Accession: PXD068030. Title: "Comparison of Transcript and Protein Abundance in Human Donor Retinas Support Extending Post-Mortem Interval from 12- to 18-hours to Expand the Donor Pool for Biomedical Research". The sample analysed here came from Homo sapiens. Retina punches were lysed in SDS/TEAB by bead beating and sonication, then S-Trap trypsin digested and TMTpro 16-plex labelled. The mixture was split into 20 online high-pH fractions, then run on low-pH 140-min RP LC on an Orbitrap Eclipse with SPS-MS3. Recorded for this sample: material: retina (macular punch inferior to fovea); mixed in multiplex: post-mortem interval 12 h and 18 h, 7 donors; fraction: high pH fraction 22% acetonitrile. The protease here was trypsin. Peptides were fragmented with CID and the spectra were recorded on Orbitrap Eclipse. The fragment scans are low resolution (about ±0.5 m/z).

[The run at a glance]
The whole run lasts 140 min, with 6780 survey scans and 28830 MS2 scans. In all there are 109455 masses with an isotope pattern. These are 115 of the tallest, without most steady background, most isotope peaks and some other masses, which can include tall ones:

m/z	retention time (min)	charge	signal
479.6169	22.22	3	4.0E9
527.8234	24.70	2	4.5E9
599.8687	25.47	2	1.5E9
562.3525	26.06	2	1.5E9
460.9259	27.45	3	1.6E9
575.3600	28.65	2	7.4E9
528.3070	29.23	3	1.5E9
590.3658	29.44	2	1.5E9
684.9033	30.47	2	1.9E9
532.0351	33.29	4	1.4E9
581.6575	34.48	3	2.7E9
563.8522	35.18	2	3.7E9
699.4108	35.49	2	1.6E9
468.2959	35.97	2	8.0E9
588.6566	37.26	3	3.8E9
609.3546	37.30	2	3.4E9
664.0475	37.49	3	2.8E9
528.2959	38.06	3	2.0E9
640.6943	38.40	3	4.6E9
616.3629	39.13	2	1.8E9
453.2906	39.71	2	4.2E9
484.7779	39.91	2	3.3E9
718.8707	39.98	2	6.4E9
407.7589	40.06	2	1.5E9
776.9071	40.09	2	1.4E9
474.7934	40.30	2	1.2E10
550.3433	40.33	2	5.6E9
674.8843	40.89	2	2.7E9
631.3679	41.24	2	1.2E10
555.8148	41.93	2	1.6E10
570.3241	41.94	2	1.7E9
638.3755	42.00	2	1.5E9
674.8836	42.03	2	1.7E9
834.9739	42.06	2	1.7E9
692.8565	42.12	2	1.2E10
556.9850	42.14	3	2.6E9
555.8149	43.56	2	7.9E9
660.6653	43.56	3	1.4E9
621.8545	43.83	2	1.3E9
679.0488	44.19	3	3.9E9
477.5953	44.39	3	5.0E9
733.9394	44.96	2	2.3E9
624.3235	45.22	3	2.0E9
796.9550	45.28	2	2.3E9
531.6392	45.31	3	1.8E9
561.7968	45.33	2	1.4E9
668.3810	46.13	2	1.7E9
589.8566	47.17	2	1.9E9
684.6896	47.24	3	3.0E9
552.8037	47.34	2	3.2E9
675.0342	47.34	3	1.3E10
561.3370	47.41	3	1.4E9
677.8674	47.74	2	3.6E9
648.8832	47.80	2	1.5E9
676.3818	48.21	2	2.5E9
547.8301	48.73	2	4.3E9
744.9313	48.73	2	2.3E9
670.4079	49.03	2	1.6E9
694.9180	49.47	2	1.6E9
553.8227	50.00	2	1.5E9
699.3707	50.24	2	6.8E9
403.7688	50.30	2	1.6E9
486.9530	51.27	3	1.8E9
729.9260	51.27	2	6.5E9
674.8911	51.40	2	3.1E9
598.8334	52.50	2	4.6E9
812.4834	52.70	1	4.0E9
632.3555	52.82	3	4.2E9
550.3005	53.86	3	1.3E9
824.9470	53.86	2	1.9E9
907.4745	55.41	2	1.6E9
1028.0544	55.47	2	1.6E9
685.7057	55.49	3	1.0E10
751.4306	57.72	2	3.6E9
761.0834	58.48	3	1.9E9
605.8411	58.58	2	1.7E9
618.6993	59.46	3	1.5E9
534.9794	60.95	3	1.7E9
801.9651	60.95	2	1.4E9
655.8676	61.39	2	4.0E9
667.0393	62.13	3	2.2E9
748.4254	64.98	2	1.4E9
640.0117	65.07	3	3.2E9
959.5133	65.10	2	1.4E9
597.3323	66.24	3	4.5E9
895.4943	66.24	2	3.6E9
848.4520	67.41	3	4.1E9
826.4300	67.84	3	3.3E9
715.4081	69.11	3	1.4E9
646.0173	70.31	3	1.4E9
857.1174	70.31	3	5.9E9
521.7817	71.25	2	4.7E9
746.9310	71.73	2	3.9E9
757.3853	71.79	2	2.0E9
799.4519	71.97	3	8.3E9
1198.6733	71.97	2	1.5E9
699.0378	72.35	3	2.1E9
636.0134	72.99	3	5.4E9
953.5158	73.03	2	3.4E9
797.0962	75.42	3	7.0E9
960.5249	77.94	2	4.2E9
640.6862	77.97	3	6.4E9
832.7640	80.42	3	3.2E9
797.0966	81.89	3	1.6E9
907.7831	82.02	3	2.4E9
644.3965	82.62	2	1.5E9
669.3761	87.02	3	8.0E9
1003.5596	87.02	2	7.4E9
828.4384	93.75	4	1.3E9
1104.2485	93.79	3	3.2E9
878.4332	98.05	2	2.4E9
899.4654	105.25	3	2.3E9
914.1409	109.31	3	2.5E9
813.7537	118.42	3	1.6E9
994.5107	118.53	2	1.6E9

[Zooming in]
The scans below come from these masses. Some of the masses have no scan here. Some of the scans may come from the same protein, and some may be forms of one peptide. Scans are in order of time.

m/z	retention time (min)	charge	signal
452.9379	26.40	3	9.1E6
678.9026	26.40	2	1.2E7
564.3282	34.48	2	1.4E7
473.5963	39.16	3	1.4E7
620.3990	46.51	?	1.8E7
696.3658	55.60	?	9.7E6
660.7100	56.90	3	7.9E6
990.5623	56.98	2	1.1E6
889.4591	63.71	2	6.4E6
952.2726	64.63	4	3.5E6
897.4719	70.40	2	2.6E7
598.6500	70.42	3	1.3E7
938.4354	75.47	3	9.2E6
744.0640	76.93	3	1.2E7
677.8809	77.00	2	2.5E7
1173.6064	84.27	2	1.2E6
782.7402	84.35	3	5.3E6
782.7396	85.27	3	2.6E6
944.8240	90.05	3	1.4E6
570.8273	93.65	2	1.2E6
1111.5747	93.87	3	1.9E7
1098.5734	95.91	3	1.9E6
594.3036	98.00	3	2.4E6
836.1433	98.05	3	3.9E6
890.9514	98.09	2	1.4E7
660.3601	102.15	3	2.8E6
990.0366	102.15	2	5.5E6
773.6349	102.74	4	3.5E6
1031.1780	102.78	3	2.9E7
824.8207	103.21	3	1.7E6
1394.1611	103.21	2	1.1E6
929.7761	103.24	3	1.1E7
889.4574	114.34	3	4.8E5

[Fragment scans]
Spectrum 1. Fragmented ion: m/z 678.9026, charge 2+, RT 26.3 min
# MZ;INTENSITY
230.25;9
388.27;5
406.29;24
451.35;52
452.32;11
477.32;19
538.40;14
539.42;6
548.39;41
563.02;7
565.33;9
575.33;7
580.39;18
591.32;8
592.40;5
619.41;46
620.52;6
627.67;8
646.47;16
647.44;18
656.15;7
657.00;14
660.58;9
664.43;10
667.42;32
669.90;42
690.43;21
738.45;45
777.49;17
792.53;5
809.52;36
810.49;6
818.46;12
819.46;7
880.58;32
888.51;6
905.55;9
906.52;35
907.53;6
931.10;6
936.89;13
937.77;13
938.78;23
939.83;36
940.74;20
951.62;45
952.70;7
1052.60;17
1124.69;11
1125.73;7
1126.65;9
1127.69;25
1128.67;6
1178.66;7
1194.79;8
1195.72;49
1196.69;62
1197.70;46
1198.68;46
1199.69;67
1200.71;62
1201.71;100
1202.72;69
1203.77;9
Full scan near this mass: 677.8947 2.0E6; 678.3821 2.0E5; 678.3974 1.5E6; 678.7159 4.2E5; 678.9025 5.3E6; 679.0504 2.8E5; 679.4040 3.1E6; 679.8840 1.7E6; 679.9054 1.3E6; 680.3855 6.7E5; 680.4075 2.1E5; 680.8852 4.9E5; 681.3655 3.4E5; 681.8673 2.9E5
Possible peptides: {"(tmtpro)-TAAAASEK(tmtpro)": 0.99}
From: Leydig cell tumor 10 kDa protein homolog (C19orf53, Q9UNZ5)
Identified fragments: 406.29 is b1, 451.35 is y1, 452.32 is y1 13C, 477.32 is b2, 548.39 is b3, 580.39 is y2, 619.41 is b4, 620.52 is b4 13C, 667.42 is y3, 669.90 is prec-H2O++, 690.43 is b5, 738.45 is y4, 777.49 is b6, 792.53 is y5-NH3, 809.52 is y5, 810.49 is y5 13C, 880.58 is y6, 888.51 is b7-H2O, 906.52 is b7, 907.53 is b7 13C, 951.62 is y7, 952.70 is y7 13C

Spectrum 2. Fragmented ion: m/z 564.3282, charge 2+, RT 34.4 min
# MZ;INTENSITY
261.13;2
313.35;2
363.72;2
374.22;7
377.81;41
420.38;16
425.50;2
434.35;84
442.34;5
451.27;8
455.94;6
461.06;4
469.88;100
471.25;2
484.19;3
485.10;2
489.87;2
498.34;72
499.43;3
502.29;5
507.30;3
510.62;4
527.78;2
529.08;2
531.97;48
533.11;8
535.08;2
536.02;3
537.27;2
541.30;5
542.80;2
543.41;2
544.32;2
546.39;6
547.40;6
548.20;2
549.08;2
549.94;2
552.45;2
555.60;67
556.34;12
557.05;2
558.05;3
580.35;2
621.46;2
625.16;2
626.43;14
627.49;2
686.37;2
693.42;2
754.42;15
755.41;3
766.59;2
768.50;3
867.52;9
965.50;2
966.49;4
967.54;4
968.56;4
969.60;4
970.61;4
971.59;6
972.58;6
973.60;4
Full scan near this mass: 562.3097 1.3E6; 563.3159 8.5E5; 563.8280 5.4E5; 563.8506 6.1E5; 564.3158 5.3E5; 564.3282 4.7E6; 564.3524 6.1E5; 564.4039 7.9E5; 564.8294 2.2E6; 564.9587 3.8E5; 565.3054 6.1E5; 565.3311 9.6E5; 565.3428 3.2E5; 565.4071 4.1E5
Possible peptides: {"(tmtpro)-HIAQLAGN": 0.99}
From: Gamma-enolase (ENO2, P09104)
Identified fragments: 261.13 is y3, 374.22 is y4, 377.81 is b4++, 434.35 is b5++, 442.34 is b1, 469.88 is b6++, 498.34 is b7++, 502.29 is y5, 555.60 is prec-H2O++, 626.43 is b3, 627.49 is b3 13C, 686.37 is y7, 754.42 is b4, 755.41 is b4 13C, 867.52 is b5

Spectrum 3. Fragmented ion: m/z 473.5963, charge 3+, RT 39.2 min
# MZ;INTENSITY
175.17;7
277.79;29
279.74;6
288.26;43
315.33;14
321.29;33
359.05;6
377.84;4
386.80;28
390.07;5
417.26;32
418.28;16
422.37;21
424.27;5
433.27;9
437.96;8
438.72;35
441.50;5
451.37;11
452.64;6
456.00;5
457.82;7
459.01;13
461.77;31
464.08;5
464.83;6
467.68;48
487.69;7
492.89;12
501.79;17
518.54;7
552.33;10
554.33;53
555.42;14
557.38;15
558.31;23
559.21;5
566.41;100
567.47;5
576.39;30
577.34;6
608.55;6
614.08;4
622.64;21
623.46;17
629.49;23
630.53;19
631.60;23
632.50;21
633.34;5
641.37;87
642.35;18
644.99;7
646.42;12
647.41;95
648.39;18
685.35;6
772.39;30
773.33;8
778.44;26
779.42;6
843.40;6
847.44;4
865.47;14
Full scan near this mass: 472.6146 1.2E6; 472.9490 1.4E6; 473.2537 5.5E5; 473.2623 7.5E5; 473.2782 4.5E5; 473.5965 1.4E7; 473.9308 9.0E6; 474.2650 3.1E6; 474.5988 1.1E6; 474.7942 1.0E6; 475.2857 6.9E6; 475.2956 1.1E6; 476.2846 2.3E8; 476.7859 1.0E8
Possible peptides: {"(tmtpro)-LGTAMSHEIR": 0.99}
From: Neural cell adhesion molecule L1 (L1CAM, P32004)
Identified fragments: 175.17 is y1, 277.79 is y4++, 288.26 is y2, 321.29 is y5++, 386.80 is y6++, 417.26 is y3, 422.37 is y7++, 424.27 is b6-H2O++, 433.27 is b6++, 467.68 is prec-H2O+++, 554.33 is y4, 555.42 is y4 13C, 557.38 is b8-H2O++, 566.41 is b8++, 576.39 is b3, 577.34 is b3 13C, 629.49 is b4-H2O, 641.37 is y5, 642.35 is y5 13C, 647.41 is b4, 648.39 is b4 13C, 772.39 is y6, 773.33 is y6 13C, 778.44 is b5, 779.42 is b5 13C, 843.40 is y7, 847.44 is b6-H2O, 865.47 is b6

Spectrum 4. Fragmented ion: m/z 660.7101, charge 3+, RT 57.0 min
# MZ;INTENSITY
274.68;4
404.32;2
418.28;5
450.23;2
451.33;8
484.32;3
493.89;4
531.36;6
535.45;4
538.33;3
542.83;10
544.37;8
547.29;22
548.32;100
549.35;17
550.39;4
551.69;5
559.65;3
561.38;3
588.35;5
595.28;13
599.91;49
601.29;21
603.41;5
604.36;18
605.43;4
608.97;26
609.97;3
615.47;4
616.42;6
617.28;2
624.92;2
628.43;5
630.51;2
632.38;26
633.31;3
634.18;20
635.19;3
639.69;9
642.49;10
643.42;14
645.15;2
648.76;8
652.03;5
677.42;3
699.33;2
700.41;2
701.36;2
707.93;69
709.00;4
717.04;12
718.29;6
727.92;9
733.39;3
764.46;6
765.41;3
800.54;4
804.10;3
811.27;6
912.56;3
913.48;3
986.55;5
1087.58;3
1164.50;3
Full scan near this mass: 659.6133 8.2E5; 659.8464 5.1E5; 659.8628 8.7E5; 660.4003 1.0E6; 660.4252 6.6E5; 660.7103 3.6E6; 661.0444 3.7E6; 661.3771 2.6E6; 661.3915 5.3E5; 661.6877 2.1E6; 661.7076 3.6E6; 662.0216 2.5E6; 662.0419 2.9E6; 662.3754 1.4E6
Possible peptides: {"(tmtpro)-VSIPVDATESEPK(tmtpro)": 0.99}
From: Cotranscriptional regulator ARB2A (ARB2A, Q8WUF8)
Identified fragments: 404.32 is b1, 451.33 is y1, 493.89 is b7++, 531.36 is y2-NH3, 544.37 is b8++, 548.32 is y2, 549.35 is y2 13C, 599.91 is b9-H2O++, 604.36 is b3, 605.43 is b3 13C, 608.97 is b9++, 643.42 is b10-H2O++, 677.42 is y3, 701.36 is b4, 707.93 is b11-H2O++, 717.04 is b11++, 764.46 is y4, 800.54 is b5, 986.55 is b7, 1087.58 is b8

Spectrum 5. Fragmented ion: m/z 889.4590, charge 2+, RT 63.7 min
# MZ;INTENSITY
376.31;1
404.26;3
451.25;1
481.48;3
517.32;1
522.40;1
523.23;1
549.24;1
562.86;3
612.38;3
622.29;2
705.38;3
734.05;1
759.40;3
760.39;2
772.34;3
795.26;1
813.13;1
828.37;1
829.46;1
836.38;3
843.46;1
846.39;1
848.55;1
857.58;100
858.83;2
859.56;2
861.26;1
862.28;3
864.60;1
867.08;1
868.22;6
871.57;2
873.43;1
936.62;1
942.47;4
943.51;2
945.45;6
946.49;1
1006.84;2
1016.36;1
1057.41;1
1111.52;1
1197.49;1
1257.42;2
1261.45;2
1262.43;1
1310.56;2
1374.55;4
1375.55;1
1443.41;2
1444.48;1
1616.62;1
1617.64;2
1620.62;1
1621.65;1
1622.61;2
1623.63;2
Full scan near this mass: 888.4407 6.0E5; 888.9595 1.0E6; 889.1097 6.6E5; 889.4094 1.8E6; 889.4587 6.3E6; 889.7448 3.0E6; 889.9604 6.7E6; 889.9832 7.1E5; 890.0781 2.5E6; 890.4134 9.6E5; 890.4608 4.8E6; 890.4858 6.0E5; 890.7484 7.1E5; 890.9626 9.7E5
Possible peptides: {"(tmtpro)-VIGM(ox)DVAASEFYR": 0.75}
From: Gamma-enolase (ENO2, P09104) (or a close relative), if the peptide is right
Identified fragments: 404.26 is b1, 772.34 is y6, 836.38 is b5, 942.47 is y8, 943.51 is y8 13C, 1374.55 is y12, 1375.55 is y12 13C

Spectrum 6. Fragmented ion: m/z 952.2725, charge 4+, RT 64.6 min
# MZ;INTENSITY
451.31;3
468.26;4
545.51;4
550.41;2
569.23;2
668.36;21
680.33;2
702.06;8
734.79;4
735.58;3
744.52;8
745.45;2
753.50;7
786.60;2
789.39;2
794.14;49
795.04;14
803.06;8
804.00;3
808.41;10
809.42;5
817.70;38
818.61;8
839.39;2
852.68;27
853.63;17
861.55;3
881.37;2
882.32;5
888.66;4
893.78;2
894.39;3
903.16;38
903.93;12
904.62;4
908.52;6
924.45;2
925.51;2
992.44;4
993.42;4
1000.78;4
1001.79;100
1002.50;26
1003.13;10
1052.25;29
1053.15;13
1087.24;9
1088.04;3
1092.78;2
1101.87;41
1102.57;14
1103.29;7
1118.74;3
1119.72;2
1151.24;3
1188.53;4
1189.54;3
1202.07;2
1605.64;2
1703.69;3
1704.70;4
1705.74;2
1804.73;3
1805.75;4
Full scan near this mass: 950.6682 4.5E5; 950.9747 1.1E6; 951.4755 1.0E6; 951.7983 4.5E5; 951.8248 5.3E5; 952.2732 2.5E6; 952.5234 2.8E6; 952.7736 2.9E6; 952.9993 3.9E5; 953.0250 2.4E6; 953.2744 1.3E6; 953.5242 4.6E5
Possible peptides: {"(tmtpro)-YGPGEPSPVSETVVTPEAAPEK(tmtpro)NPVDVK(tmtpro)": 0.99}
From: Neural cell adhesion molecule L1 (L1CAM, P32004)
Identified fragments: 451.31 is y1, 468.26 is b1, 550.41 is y2, 803.06 is b13++, 808.41 is b5, 809.42 is b5 13C, 817.70 is y9++, 852.68 is b14++, 861.55 is y5, 888.66 is y11++, 903.16 is b15++, 992.44 is b7, 1001.79 is y13++, 1052.25 is y14++, 1087.24 is b19++, 1092.78 is y15-H2O++, 1101.87 is y15++, 1151.24 is y16++, 1188.53 is b9, 1189.54 is b9 13C, 1703.69 is b14, 1804.73 is b15, 1805.75 is b15 13C

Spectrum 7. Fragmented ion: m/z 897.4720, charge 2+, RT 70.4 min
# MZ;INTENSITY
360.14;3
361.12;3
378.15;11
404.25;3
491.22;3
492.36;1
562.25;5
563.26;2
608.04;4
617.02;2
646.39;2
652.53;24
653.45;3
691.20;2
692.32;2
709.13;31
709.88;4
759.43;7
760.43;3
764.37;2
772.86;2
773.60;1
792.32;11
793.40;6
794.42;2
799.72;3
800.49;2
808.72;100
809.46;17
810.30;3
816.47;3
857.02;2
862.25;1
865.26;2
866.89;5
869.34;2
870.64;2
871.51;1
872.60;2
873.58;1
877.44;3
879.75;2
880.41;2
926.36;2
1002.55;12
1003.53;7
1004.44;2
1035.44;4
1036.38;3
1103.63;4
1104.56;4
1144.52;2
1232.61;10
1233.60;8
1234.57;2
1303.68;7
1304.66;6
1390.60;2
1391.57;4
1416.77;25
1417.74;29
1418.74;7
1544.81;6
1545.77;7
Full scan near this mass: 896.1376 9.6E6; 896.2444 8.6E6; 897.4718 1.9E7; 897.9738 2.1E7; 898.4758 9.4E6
Possible peptides: {"(tmtpro)-VNQIGSVTEAIQAC(cam)": 0.99}
From: Gamma-enolase (ENO2, P09104)
Identified fragments: 360.14 is y3-H2O, 378.15 is y3, 404.25 is b1, 491.22 is y4, 562.25 is y5, 563.26 is y5 13C, 646.39 is b3, 691.20 is y6, 759.43 is b4, 760.43 is b4 13C, 792.32 is y7, 793.40 is y7 13C, 816.47 is b5, 1002.55 is b7, 1003.53 is b7 13C, 1035.44 is y10, 1036.38 is y10 13C, 1103.63 is b8, 1232.61 is b9, 1233.60 is b9 13C, 1303.68 is b10, 1304.66 is b10 13C, 1390.60 is y13, 1416.77 is b11, 1544.81 is b12

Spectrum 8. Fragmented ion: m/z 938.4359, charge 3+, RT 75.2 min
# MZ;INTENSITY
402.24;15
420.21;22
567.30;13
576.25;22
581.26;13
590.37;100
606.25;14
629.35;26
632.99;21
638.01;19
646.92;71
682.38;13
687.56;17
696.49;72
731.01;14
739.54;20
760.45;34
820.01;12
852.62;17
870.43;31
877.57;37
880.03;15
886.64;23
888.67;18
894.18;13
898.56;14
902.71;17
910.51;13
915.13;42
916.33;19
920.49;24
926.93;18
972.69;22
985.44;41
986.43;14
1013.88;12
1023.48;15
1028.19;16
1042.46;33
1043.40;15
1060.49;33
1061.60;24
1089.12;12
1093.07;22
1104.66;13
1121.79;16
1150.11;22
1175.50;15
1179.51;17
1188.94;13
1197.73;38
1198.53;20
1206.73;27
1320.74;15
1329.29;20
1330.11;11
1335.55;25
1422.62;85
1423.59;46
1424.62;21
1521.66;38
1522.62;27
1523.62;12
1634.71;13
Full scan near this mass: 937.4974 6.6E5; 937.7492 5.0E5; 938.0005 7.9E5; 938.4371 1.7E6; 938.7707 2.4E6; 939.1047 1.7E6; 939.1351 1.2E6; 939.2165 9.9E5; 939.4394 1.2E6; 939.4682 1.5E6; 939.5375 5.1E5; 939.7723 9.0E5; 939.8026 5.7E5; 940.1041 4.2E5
Possible peptides: {"(tmtpro)-N(deam)GETYN(deam)GHLVSC(cam)DNWMNINLR": 0.98}
From: U6 snRNA-associated Sm-like protein LSm4 (LSM4, Q9Y4Z0)
Identified fragments: 402.24 is y3, 420.21 is b1, 590.37 is b8++, 606.25 is b3, 629.35 is y5, 646.92 is b9++, 687.56 is b10-H2O++, 696.49 is b10++, 760.45 is y6, 820.01 is b12++, 870.43 is b5, 877.57 is b13++, 886.64 is y14++, 915.13 is y15++, 972.69 is y16++, 985.44 is b6, 986.43 is b6 13C, 1042.46 is b7, 1043.40 is b7 13C, 1060.49 is y8, 1061.60 is y8 13C, 1093.07 is b16++, 1104.66 is y18++, 1150.11 is b17++, 1175.50 is y9, 1179.51 is b8, 1197.73 is y20++, 1206.73 is b18++, 1335.55 is y10, 1422.62 is y11, 1423.59 is y11 13C, 1521.66 is y12, 1522.62 is y12 13C, 1634.71 is y13

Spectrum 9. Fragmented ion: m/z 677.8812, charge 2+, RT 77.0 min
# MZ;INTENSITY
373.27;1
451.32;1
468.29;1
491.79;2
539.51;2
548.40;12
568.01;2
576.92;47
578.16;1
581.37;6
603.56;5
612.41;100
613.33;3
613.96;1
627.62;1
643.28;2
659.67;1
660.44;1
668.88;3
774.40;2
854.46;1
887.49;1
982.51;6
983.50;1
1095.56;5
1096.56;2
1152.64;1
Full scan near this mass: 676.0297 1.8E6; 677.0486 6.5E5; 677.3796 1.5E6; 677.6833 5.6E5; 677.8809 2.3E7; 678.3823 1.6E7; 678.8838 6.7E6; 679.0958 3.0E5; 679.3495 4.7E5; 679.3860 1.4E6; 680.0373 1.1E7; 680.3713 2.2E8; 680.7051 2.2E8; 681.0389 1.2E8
Possible peptides: {"(tmtpro)-YITGDQLGAL": 0.90}
From: Gamma-enolase (ENO2, P09104)
Identified fragments: 373.27 is y4, 468.29 is b1, 548.40 is b7++, 581.37 is b2, 668.88 is prec-H2O++, 774.40 is y8, 854.46 is b5, 982.51 is b6, 983.50 is b6 13C, 1095.56 is b7, 1096.56 is b7 13C, 1152.64 is b8

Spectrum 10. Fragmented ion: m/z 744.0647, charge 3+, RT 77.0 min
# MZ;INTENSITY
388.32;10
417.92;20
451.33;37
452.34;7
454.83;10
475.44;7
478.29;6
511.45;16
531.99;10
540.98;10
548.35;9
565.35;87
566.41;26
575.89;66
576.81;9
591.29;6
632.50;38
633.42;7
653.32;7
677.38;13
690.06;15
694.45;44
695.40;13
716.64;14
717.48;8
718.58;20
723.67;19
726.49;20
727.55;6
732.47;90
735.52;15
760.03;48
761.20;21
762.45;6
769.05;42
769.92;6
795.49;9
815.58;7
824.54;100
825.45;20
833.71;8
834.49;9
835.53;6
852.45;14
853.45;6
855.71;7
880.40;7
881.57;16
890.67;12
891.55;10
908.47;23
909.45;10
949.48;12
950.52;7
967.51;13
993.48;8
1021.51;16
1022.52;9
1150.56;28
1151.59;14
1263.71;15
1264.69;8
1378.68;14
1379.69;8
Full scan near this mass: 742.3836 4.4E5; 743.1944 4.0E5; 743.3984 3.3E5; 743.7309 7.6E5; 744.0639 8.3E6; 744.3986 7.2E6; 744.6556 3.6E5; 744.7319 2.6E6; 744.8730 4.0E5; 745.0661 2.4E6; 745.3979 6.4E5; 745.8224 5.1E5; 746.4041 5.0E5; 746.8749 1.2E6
Possible peptides: {"(tmtpro)-LDN(deam)LM(ox)LELDGTENK(tmtpro)": 0.95}
From: Gamma-enolase (ENO2, P09104)
Identified fragments: 451.33 is y1, 452.34 is y1 13C, 511.45 is b6++, 540.98 is y7++, 548.35 is y2-NH3, 565.35 is y2, 566.41 is y2 13C, 575.89 is b7++, 632.50 is b8++, 677.38 is y3-NH3, 690.06 is b9++, 694.45 is y3, 695.40 is y3 13C, 718.58 is b10++, 726.49 is y10-H2O++, 735.52 is y10++, 760.03 is b11-H2O++, 769.05 is b11++, 795.49 is y4, 824.54 is b12-H2O++, 833.71 is b12++, 834.49 is y5-H2O, 852.45 is y5, 853.45 is y5 13C, 880.40 is a5, 881.57 is b13-H2O++, 890.67 is b13++, 908.47 is b5, 909.45 is b5 13C, 949.48 is y6-H2O, 967.51 is y6, 993.48 is a6, 1021.51 is b6, 1022.52 is b6 13C, 1150.56 is b7, 1151.59 is b7 13C, 1263.71 is b8, 1264.69 is b8 13C, 1378.68 is b9, 1379.69 is b9 13C

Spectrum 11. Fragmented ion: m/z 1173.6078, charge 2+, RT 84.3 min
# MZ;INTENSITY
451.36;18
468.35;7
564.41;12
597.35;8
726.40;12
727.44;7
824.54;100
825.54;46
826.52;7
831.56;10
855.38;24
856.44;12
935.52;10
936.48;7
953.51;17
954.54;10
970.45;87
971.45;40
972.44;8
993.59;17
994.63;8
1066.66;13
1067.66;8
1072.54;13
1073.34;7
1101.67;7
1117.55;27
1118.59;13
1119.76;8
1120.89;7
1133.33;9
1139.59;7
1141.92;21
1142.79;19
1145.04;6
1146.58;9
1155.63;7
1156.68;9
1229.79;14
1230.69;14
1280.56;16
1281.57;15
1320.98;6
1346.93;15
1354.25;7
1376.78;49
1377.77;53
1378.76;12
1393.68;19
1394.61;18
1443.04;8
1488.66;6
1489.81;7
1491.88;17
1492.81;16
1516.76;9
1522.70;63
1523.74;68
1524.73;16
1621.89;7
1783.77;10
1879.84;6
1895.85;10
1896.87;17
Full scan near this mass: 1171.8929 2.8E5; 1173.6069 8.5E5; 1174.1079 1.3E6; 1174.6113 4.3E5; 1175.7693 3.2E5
Possible peptides: {"(tmtpro)-YEEEN(deam)FYLEPYLK(tmtpro)": 0.99}
From: Cytochrome b-c1 complex subunit 7 (UQCRB, P14927)
Identified fragments: 451.36 is y1, 468.35 is b1, 564.41 is y2, 597.35 is b2, 726.40 is b3, 727.44 is y3, 824.54 is y4, 825.54 is y4 13C, 855.38 is b4, 856.44 is b4 13C, 935.52 is y5-H2O, 953.51 is y5 or b5-NH3, 970.45 is b5, 971.45 is b5 13C, 1066.66 is y6, 1067.66 is y6 13C, 1117.55 is b6, 1118.59 is b6 13C, 1229.79 is y7, 1230.69 is y7 13C, 1280.56 is b7, 1281.57 is b7 13C, 1376.78 is y8, 1393.68 is b8, 1394.61 is b8 13C, 1491.88 is y9, 1492.81 is y9 13C, 1522.70 is b9, 1523.74 is b9 13C, 1895.85 is b12

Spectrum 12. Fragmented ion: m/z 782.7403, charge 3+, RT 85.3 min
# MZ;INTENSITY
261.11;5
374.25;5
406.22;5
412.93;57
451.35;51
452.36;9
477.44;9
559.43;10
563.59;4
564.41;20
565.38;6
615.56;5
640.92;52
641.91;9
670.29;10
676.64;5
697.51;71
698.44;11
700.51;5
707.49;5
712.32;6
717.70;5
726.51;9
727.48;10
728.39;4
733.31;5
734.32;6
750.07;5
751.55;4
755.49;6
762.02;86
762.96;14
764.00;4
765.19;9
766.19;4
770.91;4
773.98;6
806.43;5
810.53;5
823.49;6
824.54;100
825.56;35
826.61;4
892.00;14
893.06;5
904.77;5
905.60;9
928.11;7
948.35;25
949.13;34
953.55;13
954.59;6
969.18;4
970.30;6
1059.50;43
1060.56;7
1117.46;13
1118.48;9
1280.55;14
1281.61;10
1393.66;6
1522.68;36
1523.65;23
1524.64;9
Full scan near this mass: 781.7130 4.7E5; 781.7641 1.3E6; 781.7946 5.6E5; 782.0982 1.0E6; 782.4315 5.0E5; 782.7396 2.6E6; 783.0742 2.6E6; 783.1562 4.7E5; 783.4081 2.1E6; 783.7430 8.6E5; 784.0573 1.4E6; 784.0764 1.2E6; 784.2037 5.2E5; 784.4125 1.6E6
Same neutral mass as scan 11, at another charge. Recurring here: that scan's b6, b7, b8, b9, y1, y2, y3 and y4.
Possible peptides: {"(tmtpro)-YEEEN(deam)FYLEPYLK(tmtpro)": 0.95}
From: Cytochrome b-c1 complex subunit 7 (UQCRB, P14927)
Identified fragments: 412.93 is y4++, 451.35 is y1, 452.36 is y1 13C, 477.44 is y5++, 559.43 is b6++, 564.41 is y2, 565.38 is y2 13C, 615.56 is y7++, 640.92 is b7++, 697.51 is b8++, 726.51 is b3, 727.48 is y3, 728.39 is y3 13C, 762.02 is b9++, 806.43 is y4-H2O, 810.53 is b10++, 824.54 is y4, 825.56 is y4 13C, 892.00 is b11++, 948.35 is b12++, 953.55 is y5, 954.59 is y5 13C, 970.30 is b5, 1117.46 is b6, 1118.48 is b6 13C, 1280.55 is b7, 1281.61 is b7 13C, 1393.66 is b8, 1522.68 is b9, 1523.65 is b9 13C

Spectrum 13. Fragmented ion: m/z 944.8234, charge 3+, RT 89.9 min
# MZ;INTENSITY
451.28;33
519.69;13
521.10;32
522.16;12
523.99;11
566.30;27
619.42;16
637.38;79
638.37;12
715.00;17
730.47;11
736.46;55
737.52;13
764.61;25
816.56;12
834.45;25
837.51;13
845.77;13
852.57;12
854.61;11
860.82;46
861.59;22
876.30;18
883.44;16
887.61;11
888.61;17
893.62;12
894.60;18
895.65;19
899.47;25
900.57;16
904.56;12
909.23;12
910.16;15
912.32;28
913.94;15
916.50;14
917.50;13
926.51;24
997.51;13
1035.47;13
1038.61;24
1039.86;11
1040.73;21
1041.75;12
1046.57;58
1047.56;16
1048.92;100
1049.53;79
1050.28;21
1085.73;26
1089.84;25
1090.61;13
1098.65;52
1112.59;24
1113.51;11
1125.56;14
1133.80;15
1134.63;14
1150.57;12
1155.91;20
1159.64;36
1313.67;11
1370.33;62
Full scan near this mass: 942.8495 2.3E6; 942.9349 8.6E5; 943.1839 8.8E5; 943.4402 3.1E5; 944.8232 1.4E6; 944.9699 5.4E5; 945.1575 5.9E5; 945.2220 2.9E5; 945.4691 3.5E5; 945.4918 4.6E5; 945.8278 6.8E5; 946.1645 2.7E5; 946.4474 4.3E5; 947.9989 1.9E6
Possible peptides: {"(tmtpro)-EEN(deam)GVLVLNDANFDNFVADK(tmtpro)": 0.90}
From: Protein disulfide-isomerase A4 (PDIA4, P13667)
Identified fragments: 451.28 is y1, 566.30 is y2, 619.42 is y3-H2O, 637.38 is y3, 638.37 is y3 13C, 730.47 is b11++, 736.46 is y4, 737.52 is y4 13C, 834.45 is b5, 837.51 is y12++, 860.82 is b13++, 883.44 is y5, 997.51 is y6, 1046.57 is b7, 1047.56 is b7 13C, 1048.92 is b16++, 1098.65 is b17++, 1112.59 is y7, 1113.51 is y7 13C, 1159.64 is b8

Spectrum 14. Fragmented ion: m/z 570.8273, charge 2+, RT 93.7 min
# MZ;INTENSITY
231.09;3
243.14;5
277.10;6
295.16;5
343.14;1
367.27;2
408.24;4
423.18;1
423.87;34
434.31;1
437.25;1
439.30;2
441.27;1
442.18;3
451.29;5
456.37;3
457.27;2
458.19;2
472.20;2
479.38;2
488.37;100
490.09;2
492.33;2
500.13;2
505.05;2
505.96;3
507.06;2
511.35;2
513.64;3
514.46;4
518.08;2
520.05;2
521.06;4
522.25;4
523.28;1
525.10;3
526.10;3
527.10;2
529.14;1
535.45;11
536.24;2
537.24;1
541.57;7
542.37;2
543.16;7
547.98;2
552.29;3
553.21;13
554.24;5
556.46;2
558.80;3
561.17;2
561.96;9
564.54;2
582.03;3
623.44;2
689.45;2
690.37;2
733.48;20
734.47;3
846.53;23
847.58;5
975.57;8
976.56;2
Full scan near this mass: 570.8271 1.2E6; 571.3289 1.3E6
Possible peptides: {"(tmtpro)-DTVLLEF": 0.90}
From: Protein disulfide-isomerase A4 (PDIA4, P13667)
Identified fragments: 277.10 is y2-H2O, 295.16 is y2, 408.24 is y3, 561.96 is prec-H2O++, 733.48 is b4, 734.47 is b4 13C, 846.53 is b5, 847.58 is b5 13C, 975.57 is b6, 976.56 is b6 13C

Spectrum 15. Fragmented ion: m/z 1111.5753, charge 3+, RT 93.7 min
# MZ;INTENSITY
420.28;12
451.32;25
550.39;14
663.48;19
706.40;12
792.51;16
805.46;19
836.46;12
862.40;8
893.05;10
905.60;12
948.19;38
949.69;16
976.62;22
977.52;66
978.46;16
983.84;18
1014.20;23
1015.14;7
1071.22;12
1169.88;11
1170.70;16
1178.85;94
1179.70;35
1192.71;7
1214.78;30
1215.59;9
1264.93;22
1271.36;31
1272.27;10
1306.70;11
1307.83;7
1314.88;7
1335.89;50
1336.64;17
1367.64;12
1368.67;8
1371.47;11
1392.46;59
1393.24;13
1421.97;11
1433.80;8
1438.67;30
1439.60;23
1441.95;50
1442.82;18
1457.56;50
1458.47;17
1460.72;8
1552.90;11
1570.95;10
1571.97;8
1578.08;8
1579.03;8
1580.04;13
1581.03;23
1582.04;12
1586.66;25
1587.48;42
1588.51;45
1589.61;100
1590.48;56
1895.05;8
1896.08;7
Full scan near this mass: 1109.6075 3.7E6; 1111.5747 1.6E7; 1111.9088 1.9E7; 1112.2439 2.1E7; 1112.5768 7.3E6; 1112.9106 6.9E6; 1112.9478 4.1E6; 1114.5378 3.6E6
Possible peptides: {"(tmtpro)-DATNVGDEGGFAPNILENSEALELVK(tmtpro) + a sodium ion in place of a proton (+21.982 Da) (site open)": 0.90}
From: Gamma-enolase (ENO2, P09104)
Identified fragments: 420.28 is b1, 451.32 is y1, 550.39 is y2, 663.48 is y3, 706.40 is b4, 792.51 is y4, 805.46 is b5, 862.40 is b6, 905.60 is y5, 948.19 is y14++, 976.62 is y6, 977.52 is b7, 978.46 is b7 13C, 983.84 is y15++, 1014.20 is b17++, 1071.22 is b18++, 1178.85 is y19++, 1192.71 is y8, 1214.78 is b21++, 1264.93 is y21++, 1271.36 is b22++, 1306.70 is y9, 1307.83 is y9 13C, 1335.89 is b23++, 1367.64 is b11, 1368.67 is b11 13C, 1371.47 is y23++, 1392.46 is b24++, 1421.97 is y24++, 1438.67 is b12, 1439.60 is b12 13C, 1441.95 is b25++, 1457.56 is y25++, 1552.90 is y11-H2O, 1570.95 is y11, 1571.97 is y11 13C, 1895.05 is y14, 1896.08 is y14 13C

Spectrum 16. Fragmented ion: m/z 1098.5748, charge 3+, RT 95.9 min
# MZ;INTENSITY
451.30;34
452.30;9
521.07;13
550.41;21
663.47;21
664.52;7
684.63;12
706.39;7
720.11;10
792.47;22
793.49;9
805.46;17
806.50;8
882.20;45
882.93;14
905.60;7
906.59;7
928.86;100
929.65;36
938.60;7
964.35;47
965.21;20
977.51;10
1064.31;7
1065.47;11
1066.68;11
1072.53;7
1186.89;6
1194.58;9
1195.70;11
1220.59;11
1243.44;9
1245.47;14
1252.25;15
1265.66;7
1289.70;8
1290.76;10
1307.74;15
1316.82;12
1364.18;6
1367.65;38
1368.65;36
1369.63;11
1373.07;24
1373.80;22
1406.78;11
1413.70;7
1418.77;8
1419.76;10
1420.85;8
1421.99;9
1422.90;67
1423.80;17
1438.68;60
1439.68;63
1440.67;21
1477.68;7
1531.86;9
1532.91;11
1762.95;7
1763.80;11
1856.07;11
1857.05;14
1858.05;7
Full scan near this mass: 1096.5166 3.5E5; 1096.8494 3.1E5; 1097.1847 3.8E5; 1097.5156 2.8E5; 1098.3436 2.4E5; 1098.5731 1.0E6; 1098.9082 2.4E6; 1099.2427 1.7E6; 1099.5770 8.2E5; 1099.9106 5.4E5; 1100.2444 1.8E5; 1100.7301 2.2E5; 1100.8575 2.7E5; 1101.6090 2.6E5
Against scan 15, this peptide measures about 39.00 Da lighter. The peaks in common include scan 15's b7, b11, b12, y1, y2, y3, y4 and y5. Moved by the same mass, divided by the ion's charge: scan 15's b24++ to 1373.07, y11 to 1531.86, y14 to 1856.07, y14++ to 928.86, y15++ to 964.35.
Possible peptides: {"(tmtpro)-DATNVGDEGGFAPNILEN(-nh3)SEALELVK(tmtpro)": 0.70}
From: Gamma-enolase (ENO2, P09104), if the peptide is right
Identified fragments: 451.30 is y1, 452.30 is y1 13C, 550.41 is y2, 663.47 is y3, 664.52 is y3 13C, 706.39 is b4, 792.47 is y4, 793.49 is y4 13C, 805.46 is b5, 806.50 is b5 13C, 882.20 is b15++, 905.60 is y5, 928.86 is y14++, 938.60 is b16++, 964.35 is y15++, 977.51 is b7, 1220.59 is b10, 1245.47 is y21++, 1289.70 is y9, 1367.65 is b11, 1368.65 is b11 13C, 1373.07 is b24++, 1418.77 is y10, 1438.68 is b12, 1439.68 is b12 13C, 1531.86 is y11, 1532.91 is y11 13C, 1762.95 is b15, 1856.07 is y14, 1857.05 is y14 13C

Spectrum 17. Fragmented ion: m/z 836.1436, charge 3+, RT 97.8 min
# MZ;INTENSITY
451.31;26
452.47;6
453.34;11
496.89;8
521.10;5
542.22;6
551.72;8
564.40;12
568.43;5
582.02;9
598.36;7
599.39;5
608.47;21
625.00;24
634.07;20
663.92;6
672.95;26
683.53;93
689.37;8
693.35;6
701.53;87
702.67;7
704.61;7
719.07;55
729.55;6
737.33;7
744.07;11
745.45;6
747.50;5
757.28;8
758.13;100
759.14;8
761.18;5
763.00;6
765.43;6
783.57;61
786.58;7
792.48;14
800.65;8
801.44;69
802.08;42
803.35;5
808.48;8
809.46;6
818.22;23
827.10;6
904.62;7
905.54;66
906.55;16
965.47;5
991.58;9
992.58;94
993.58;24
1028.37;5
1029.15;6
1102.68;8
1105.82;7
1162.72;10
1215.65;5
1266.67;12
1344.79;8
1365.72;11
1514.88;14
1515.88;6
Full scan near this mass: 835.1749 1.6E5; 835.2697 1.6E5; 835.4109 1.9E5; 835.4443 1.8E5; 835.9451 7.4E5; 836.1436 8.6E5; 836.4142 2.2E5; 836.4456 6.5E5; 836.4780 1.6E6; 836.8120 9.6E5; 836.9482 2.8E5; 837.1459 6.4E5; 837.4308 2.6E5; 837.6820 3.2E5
Possible peptides: {"(tmtpro)-LVVLDEELEGISPDELK(tmtpro)": 0.99}
From: Glia maturation factor beta (GMFB, P60983)
Identified fragments: 451.31 is y1, 452.47 is y1 13C, 453.34 is y5++, 496.89 is y6++, 564.40 is y2, 582.02 is y8++, 598.36 is b3-H2O, 608.47 is b8++, 663.92 is b9-H2O++, 672.95 is b9++, 701.53 is b10++, 729.55 is b4, 758.13 is b11++, 792.48 is b12-H2O++, 801.44 is b12++, 808.48 is y4, 905.54 is y5, 906.55 is y5 13C, 992.58 is y6, 993.58 is y6 13C, 1102.68 is b7, 1162.72 is y8, 1215.65 is b8, 1344.79 is b9, 1514.88 is b11

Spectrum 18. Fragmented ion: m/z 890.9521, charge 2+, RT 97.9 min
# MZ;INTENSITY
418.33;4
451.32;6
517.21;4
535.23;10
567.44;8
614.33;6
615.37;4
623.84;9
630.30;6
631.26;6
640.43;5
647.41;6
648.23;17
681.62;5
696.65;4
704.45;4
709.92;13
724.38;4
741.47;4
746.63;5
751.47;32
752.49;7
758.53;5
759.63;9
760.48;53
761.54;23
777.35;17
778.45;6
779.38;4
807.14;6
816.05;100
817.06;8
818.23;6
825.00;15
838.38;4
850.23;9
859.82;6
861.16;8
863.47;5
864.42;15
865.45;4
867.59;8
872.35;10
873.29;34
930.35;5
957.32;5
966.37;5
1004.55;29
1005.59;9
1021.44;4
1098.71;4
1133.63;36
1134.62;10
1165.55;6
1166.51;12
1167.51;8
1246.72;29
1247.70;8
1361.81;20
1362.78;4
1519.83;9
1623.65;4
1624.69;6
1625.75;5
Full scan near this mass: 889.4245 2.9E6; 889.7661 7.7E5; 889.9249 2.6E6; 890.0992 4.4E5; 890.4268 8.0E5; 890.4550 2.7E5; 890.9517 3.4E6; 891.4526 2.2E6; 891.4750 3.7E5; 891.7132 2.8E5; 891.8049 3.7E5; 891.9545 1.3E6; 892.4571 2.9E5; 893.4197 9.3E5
Possible peptides: {"(tmtpro)-LDNLMLELDGTEN": 0.99}
From: Gamma-enolase (ENO2, P09104)
Identified fragments: 418.33 is b1, 517.21 is y5-H2O, 535.23 is y5, 631.26 is y6-NH3, 647.41 is b3, 648.23 is y6, 760.48 is b4, 761.54 is b4 13C, 777.35 is y7, 778.45 is y7 13C, 863.47 is a5, 872.35 is y8-H2O, 1004.55 is b6, 1005.59 is b6 13C, 1021.44 is y9, 1133.63 is b7, 1246.72 is b8, 1247.70 is b8 13C, 1361.81 is b9, 1362.78 is b9 13C, 1519.83 is b11

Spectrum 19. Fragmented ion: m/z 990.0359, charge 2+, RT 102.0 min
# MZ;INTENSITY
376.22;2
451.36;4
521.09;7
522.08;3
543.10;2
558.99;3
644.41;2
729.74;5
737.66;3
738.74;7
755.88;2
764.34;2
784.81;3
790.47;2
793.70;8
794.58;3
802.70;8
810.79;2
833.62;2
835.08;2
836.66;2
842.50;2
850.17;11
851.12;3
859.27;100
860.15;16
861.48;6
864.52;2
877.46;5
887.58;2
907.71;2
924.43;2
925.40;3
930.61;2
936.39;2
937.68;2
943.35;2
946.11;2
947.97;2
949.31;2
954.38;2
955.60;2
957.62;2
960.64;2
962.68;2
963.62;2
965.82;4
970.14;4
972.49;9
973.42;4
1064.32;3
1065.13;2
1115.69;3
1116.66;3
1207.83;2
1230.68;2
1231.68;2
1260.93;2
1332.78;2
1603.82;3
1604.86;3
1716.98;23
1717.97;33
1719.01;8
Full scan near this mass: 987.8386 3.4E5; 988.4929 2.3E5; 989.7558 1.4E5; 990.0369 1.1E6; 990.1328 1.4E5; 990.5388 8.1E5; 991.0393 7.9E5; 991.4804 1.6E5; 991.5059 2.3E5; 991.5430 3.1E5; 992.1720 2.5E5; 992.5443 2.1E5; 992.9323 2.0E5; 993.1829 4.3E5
Possible peptides: {"(tmtpro)-LIINEDLDSGTQIPF": 0.85}
From: Cotranscriptional regulator ARB2A (ARB2A, Q8WUF8)
Identified fragments: 376.22 is y3, 864.52 is y8, 887.58 is b5, 1115.69 is b7, 1230.68 is b8, 1231.68 is b8 13C, 1603.82 is b12, 1604.86 is b12 13C, 1716.98 is b13

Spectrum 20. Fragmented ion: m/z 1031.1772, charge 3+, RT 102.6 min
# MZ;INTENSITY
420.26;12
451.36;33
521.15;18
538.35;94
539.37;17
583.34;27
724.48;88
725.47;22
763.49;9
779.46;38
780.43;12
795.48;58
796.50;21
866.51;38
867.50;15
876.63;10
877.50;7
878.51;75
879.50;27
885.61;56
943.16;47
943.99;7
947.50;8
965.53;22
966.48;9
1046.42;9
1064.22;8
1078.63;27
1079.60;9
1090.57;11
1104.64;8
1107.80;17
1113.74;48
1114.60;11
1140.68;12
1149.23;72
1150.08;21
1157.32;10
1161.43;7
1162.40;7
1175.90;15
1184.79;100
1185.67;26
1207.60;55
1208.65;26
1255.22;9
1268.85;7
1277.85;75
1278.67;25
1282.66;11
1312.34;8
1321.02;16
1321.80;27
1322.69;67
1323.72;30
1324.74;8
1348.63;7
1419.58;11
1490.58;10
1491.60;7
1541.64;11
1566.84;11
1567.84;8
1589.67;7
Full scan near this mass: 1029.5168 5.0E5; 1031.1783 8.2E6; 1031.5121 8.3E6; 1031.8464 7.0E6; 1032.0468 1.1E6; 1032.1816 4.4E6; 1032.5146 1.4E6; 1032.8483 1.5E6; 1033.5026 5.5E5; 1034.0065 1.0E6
Possible peptides: {"(tmtpro)-DYPVVSIEDPFDQDDWAAWSK(tmtpro)": 0.99}
From: Gamma-enolase (ENO2, P09104)
Identified fragments: 420.26 is b1, 451.36 is y1, 538.35 is y2, 539.37 is y2 13C, 583.34 is b2, 724.48 is y3, 725.47 is y3 13C, 763.49 is y10++, 779.46 is b4, 780.43 is b4 13C, 795.48 is y4, 796.50 is y4 13C, 866.51 is y5, 867.50 is y5 13C, 876.63 is y12-H2O++, 878.51 is b5, 879.50 is b5 13C, 885.61 is y12++, 943.16 is y13++, 947.50 is b6-H2O, 965.53 is b6, 966.48 is b6 13C, 1064.22 is y15++, 1078.63 is b7, 1079.60 is b7 13C, 1104.64 is b16-H2O++, 1107.80 is y16++, 1113.74 is b16++, 1149.23 is b17++, 1157.32 is y17++, 1184.79 is b18++, 1207.60 is b8, 1208.65 is b8 13C, 1255.22 is y19++, 1268.85 is b19-H2O++, 1277.85 is b19++, 1282.66 is y8, 1312.34 is b20-H2O++, 1321.02 is b20++, 1322.69 is b9, 1323.72 is b9 13C, 1566.84 is b11, 1567.84 is b11 13C

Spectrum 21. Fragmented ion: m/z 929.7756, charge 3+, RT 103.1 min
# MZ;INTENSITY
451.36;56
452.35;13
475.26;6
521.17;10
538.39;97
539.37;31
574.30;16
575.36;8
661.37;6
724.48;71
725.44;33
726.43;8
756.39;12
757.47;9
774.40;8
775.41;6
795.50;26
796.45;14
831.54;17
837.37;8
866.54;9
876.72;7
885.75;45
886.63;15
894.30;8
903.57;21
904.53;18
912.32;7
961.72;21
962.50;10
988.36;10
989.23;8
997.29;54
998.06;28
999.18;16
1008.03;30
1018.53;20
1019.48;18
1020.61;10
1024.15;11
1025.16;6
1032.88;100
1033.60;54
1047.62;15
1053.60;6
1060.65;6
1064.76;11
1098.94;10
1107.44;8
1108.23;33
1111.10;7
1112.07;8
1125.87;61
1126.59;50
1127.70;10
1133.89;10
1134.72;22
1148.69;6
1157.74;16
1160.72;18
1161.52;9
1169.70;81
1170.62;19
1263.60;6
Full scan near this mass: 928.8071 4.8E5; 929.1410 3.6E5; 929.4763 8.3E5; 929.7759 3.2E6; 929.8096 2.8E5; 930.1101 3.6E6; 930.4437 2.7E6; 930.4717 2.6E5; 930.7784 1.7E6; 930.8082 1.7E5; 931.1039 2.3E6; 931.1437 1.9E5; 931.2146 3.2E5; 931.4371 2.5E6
Relative to scan 20, this peptide measures about 304.20 Da lighter. The peaks in common include scan 20's y1, y2, y3, y4, y5, y12++ and y16++. Moved by the same mass: scan 20's b4 to 475.26, b5 to 574.30, b6 to 661.37, b7 to 774.40, b8 to 903.57.
Possible peptides: {"DYPVVSIEDPFDQDDWAAWSK(tmtpro)": 0.99}
From: Gamma-enolase (ENO2, P09104)
Identified fragments: 451.36 is y1, 452.35 is y1 13C, 475.26 is b4, 538.39 is y2, 539.37 is y2 13C, 574.30 is b5, 661.37 is b6, 724.48 is y3, 725.44 is y3 13C, 756.39 is b7-H2O, 774.40 is b7, 795.50 is y4, 796.45 is y4 13C, 866.54 is y5, 885.75 is y12++, 903.57 is b8, 961.72 is b16++, 997.29 is b17++, 1018.53 is b9, 1032.88 is b18++, 1107.44 is y16++, 1125.87 is b19++

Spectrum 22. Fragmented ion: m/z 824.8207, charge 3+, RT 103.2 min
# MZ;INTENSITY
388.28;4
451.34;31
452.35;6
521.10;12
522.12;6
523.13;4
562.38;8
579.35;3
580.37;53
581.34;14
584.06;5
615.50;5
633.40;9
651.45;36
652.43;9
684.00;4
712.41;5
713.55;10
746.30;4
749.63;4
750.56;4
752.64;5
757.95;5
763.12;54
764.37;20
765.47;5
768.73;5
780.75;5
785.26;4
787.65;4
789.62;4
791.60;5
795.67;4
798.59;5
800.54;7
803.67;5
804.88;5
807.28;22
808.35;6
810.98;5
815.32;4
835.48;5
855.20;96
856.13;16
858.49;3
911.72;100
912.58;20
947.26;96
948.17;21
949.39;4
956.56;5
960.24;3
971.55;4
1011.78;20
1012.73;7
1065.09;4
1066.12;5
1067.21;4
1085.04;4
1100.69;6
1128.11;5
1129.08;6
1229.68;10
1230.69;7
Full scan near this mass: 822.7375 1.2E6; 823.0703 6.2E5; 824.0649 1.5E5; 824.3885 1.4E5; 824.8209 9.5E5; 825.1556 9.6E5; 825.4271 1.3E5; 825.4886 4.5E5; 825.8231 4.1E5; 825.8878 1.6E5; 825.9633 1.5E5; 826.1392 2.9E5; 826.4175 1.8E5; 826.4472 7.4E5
Possible peptides: {"(tmtpro)-DEPVLLEEPVVLALAEK(tmtpro)": 0.99}
From: Aldo-keto reductase family 1 member A1 (AKR1A1, P14550)
Identified fragments: 451.34 is y1, 452.35 is y1 13C, 562.38 is y2-H2O, 580.37 is y2, 581.34 is y2 13C, 633.40 is y3-H2O, 651.45 is y3, 652.43 is y3 13C, 713.55 is b10++, 763.12 is b11++, 764.37 is y4, 765.47 is y4 13C, 835.48 is y5, 855.20 is b13++, 858.49 is b5, 911.72 is b14++, 947.26 is b15++, 971.55 is b6, 1011.78 is b16++, 1100.69 is b7, 1229.68 is b8, 1230.69 is b8 13C

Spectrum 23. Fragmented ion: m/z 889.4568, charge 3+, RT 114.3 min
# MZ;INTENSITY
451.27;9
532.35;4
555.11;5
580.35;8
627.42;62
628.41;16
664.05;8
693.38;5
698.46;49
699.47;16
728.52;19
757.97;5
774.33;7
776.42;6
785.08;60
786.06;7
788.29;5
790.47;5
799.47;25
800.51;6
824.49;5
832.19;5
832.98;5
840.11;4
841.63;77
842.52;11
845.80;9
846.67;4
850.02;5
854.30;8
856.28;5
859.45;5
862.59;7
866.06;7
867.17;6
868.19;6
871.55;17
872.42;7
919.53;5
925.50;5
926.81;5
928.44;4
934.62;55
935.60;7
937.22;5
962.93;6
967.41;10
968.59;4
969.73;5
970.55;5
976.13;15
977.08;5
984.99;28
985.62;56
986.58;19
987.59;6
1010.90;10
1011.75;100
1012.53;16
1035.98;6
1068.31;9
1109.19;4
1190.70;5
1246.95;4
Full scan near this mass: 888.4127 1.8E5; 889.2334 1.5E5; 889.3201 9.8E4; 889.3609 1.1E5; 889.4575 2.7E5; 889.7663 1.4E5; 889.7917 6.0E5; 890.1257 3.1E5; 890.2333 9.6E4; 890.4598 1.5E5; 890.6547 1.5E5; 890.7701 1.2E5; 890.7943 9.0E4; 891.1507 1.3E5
Possible peptides: {"(tmtpro)-LSEEESSMEELLWTAPELLR": 0.90}
From: Retinal guanylyl cyclase 2 (GUCY2F, P51841)
Identified fragments: 627.42 is y5, 628.41 is y5 13C, 698.46 is y6, 699.47 is y6 13C, 728.52 is b10++, 785.08 is b11++, 799.47 is y7, 800.51 is y7 13C, 841.63 is b12++, 934.62 is b13++, 976.13 is b14-H2O++, 984.99 is b14++, 985.62 is y8, 986.58 is y8 13C, 1011.75 is b15-H2O++

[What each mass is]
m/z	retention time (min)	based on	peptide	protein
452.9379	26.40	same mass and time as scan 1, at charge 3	(tmtpro)-TAAAASEK(tmtpro)	C19orf53
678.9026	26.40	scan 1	(tmtpro)-TAAAASEK(tmtpro)	C19orf53
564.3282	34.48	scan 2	(tmtpro)-HIAQLAGN	ENO2
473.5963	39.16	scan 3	(tmtpro)-LGTAMSHEIR	L1CAM
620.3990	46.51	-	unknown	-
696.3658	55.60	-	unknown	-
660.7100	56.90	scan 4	(tmtpro)-VSIPVDATESEPK(tmtpro)	ARB2A
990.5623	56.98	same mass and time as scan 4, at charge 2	(tmtpro)-VSIPVDATESEPK(tmtpro)	ARB2A
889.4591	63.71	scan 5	(tmtpro)-VIGM(ox)DVAASEFYR (uncertain)	ENO2 (or a close relative), if the peptide is right
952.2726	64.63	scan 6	(tmtpro)-YGPGEPSPVSETVVTPEAAPEK(tmtpro)NPVDVK(tmtpro)	L1CAM
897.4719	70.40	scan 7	(tmtpro)-VNQIGSVTEAIQAC(cam)	ENO2
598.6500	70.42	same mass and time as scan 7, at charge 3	(tmtpro)-VNQIGSVTEAIQAC(cam)	ENO2
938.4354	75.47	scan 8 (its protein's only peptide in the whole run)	(tmtpro)-N(deam)GETYN(deam)GHLVSC(cam)DNWMNINLR	LSM4 (rests on one peptide)
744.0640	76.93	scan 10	(tmtpro)-LDN(deam)LM(ox)LELDGTENK(tmtpro)	ENO2
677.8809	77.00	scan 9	(tmtpro)-YITGDQLGAL	ENO2
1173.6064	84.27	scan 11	(tmtpro)-YEEEN(deam)FYLEPYLK(tmtpro)	UQCRB
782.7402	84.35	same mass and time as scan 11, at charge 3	(tmtpro)-YEEEN(deam)FYLEPYLK(tmtpro)	UQCRB
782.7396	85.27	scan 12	(tmtpro)-YEEEN(deam)FYLEPYLK(tmtpro)	UQCRB
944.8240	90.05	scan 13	(tmtpro)-EEN(deam)GVLVLNDANFDNFVADK(tmtpro)	PDIA4
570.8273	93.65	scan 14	(tmtpro)-DTVLLEF	PDIA4
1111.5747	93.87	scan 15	(tmtpro)-DATNVGDEGGFAPNILENSEALELVK(tmtpro) with a sodium ion in place of a proton (+21.982 Da); the site is not settled	ENO2
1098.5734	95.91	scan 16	(tmtpro)-DATNVGDEGGFAPNILEN(-nh3)SEALELVK(tmtpro) (uncertain)	ENO2, if the peptide is right
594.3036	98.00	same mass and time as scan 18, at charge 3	(tmtpro)-LDNLMLELDGTEN	ENO2
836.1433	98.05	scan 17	(tmtpro)-LVVLDEELEGISPDELK(tmtpro)	GMFB
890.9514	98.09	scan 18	(tmtpro)-LDNLMLELDGTEN	ENO2
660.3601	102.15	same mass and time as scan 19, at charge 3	(tmtpro)-LIINEDLDSGTQIPF	ARB2A
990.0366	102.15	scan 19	(tmtpro)-LIINEDLDSGTQIPF	ARB2A
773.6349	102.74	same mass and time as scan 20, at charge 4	(tmtpro)-DYPVVSIEDPFDQDDWAAWSK(tmtpro)	ENO2
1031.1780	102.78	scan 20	(tmtpro)-DYPVVSIEDPFDQDDWAAWSK(tmtpro)	ENO2
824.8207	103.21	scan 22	(tmtpro)-DEPVLLEEPVVLALAEK(tmtpro)	AKR1A1
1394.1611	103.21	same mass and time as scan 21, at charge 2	DYPVVSIEDPFDQDDWAAWSK(tmtpro)	ENO2
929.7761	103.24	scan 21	DYPVVSIEDPFDQDDWAAWSK(tmtpro)	ENO2
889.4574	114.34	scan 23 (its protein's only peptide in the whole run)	(tmtpro)-LSEEESSMEELLWTAPELLR	GUCY2F (rests on one peptide)

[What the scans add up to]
- Scans 2, 7, 9, 10, 15, 18, 20 and 21: 7 peptides of Gamma-enolase (ENO2, P09104). These scans cover residues 90-103, 133-140, 203-228, 270-279, 286-306 and 344-357 of its 434 residues. Scans 5 and 16 may belong here too.
- Scans 3 and 6: 2 peptides of Neural cell adhesion molecule L1 (L1CAM, P32004). These scans cover residues 120-129 and 695-722 of its 1257 residues.
- Scans 4 and 19: 2 peptides of Cotranscriptional regulator ARB2A (ARB2A, Q8WUF8). These scans cover residues 122-134 and 169-183 of its 416 residues.
- Scans 13 and 14: 2 peptides of Protein disulfide-isomerase A4 (PDIA4, P13667). These scans cover residues 60-86 of its 645 residues.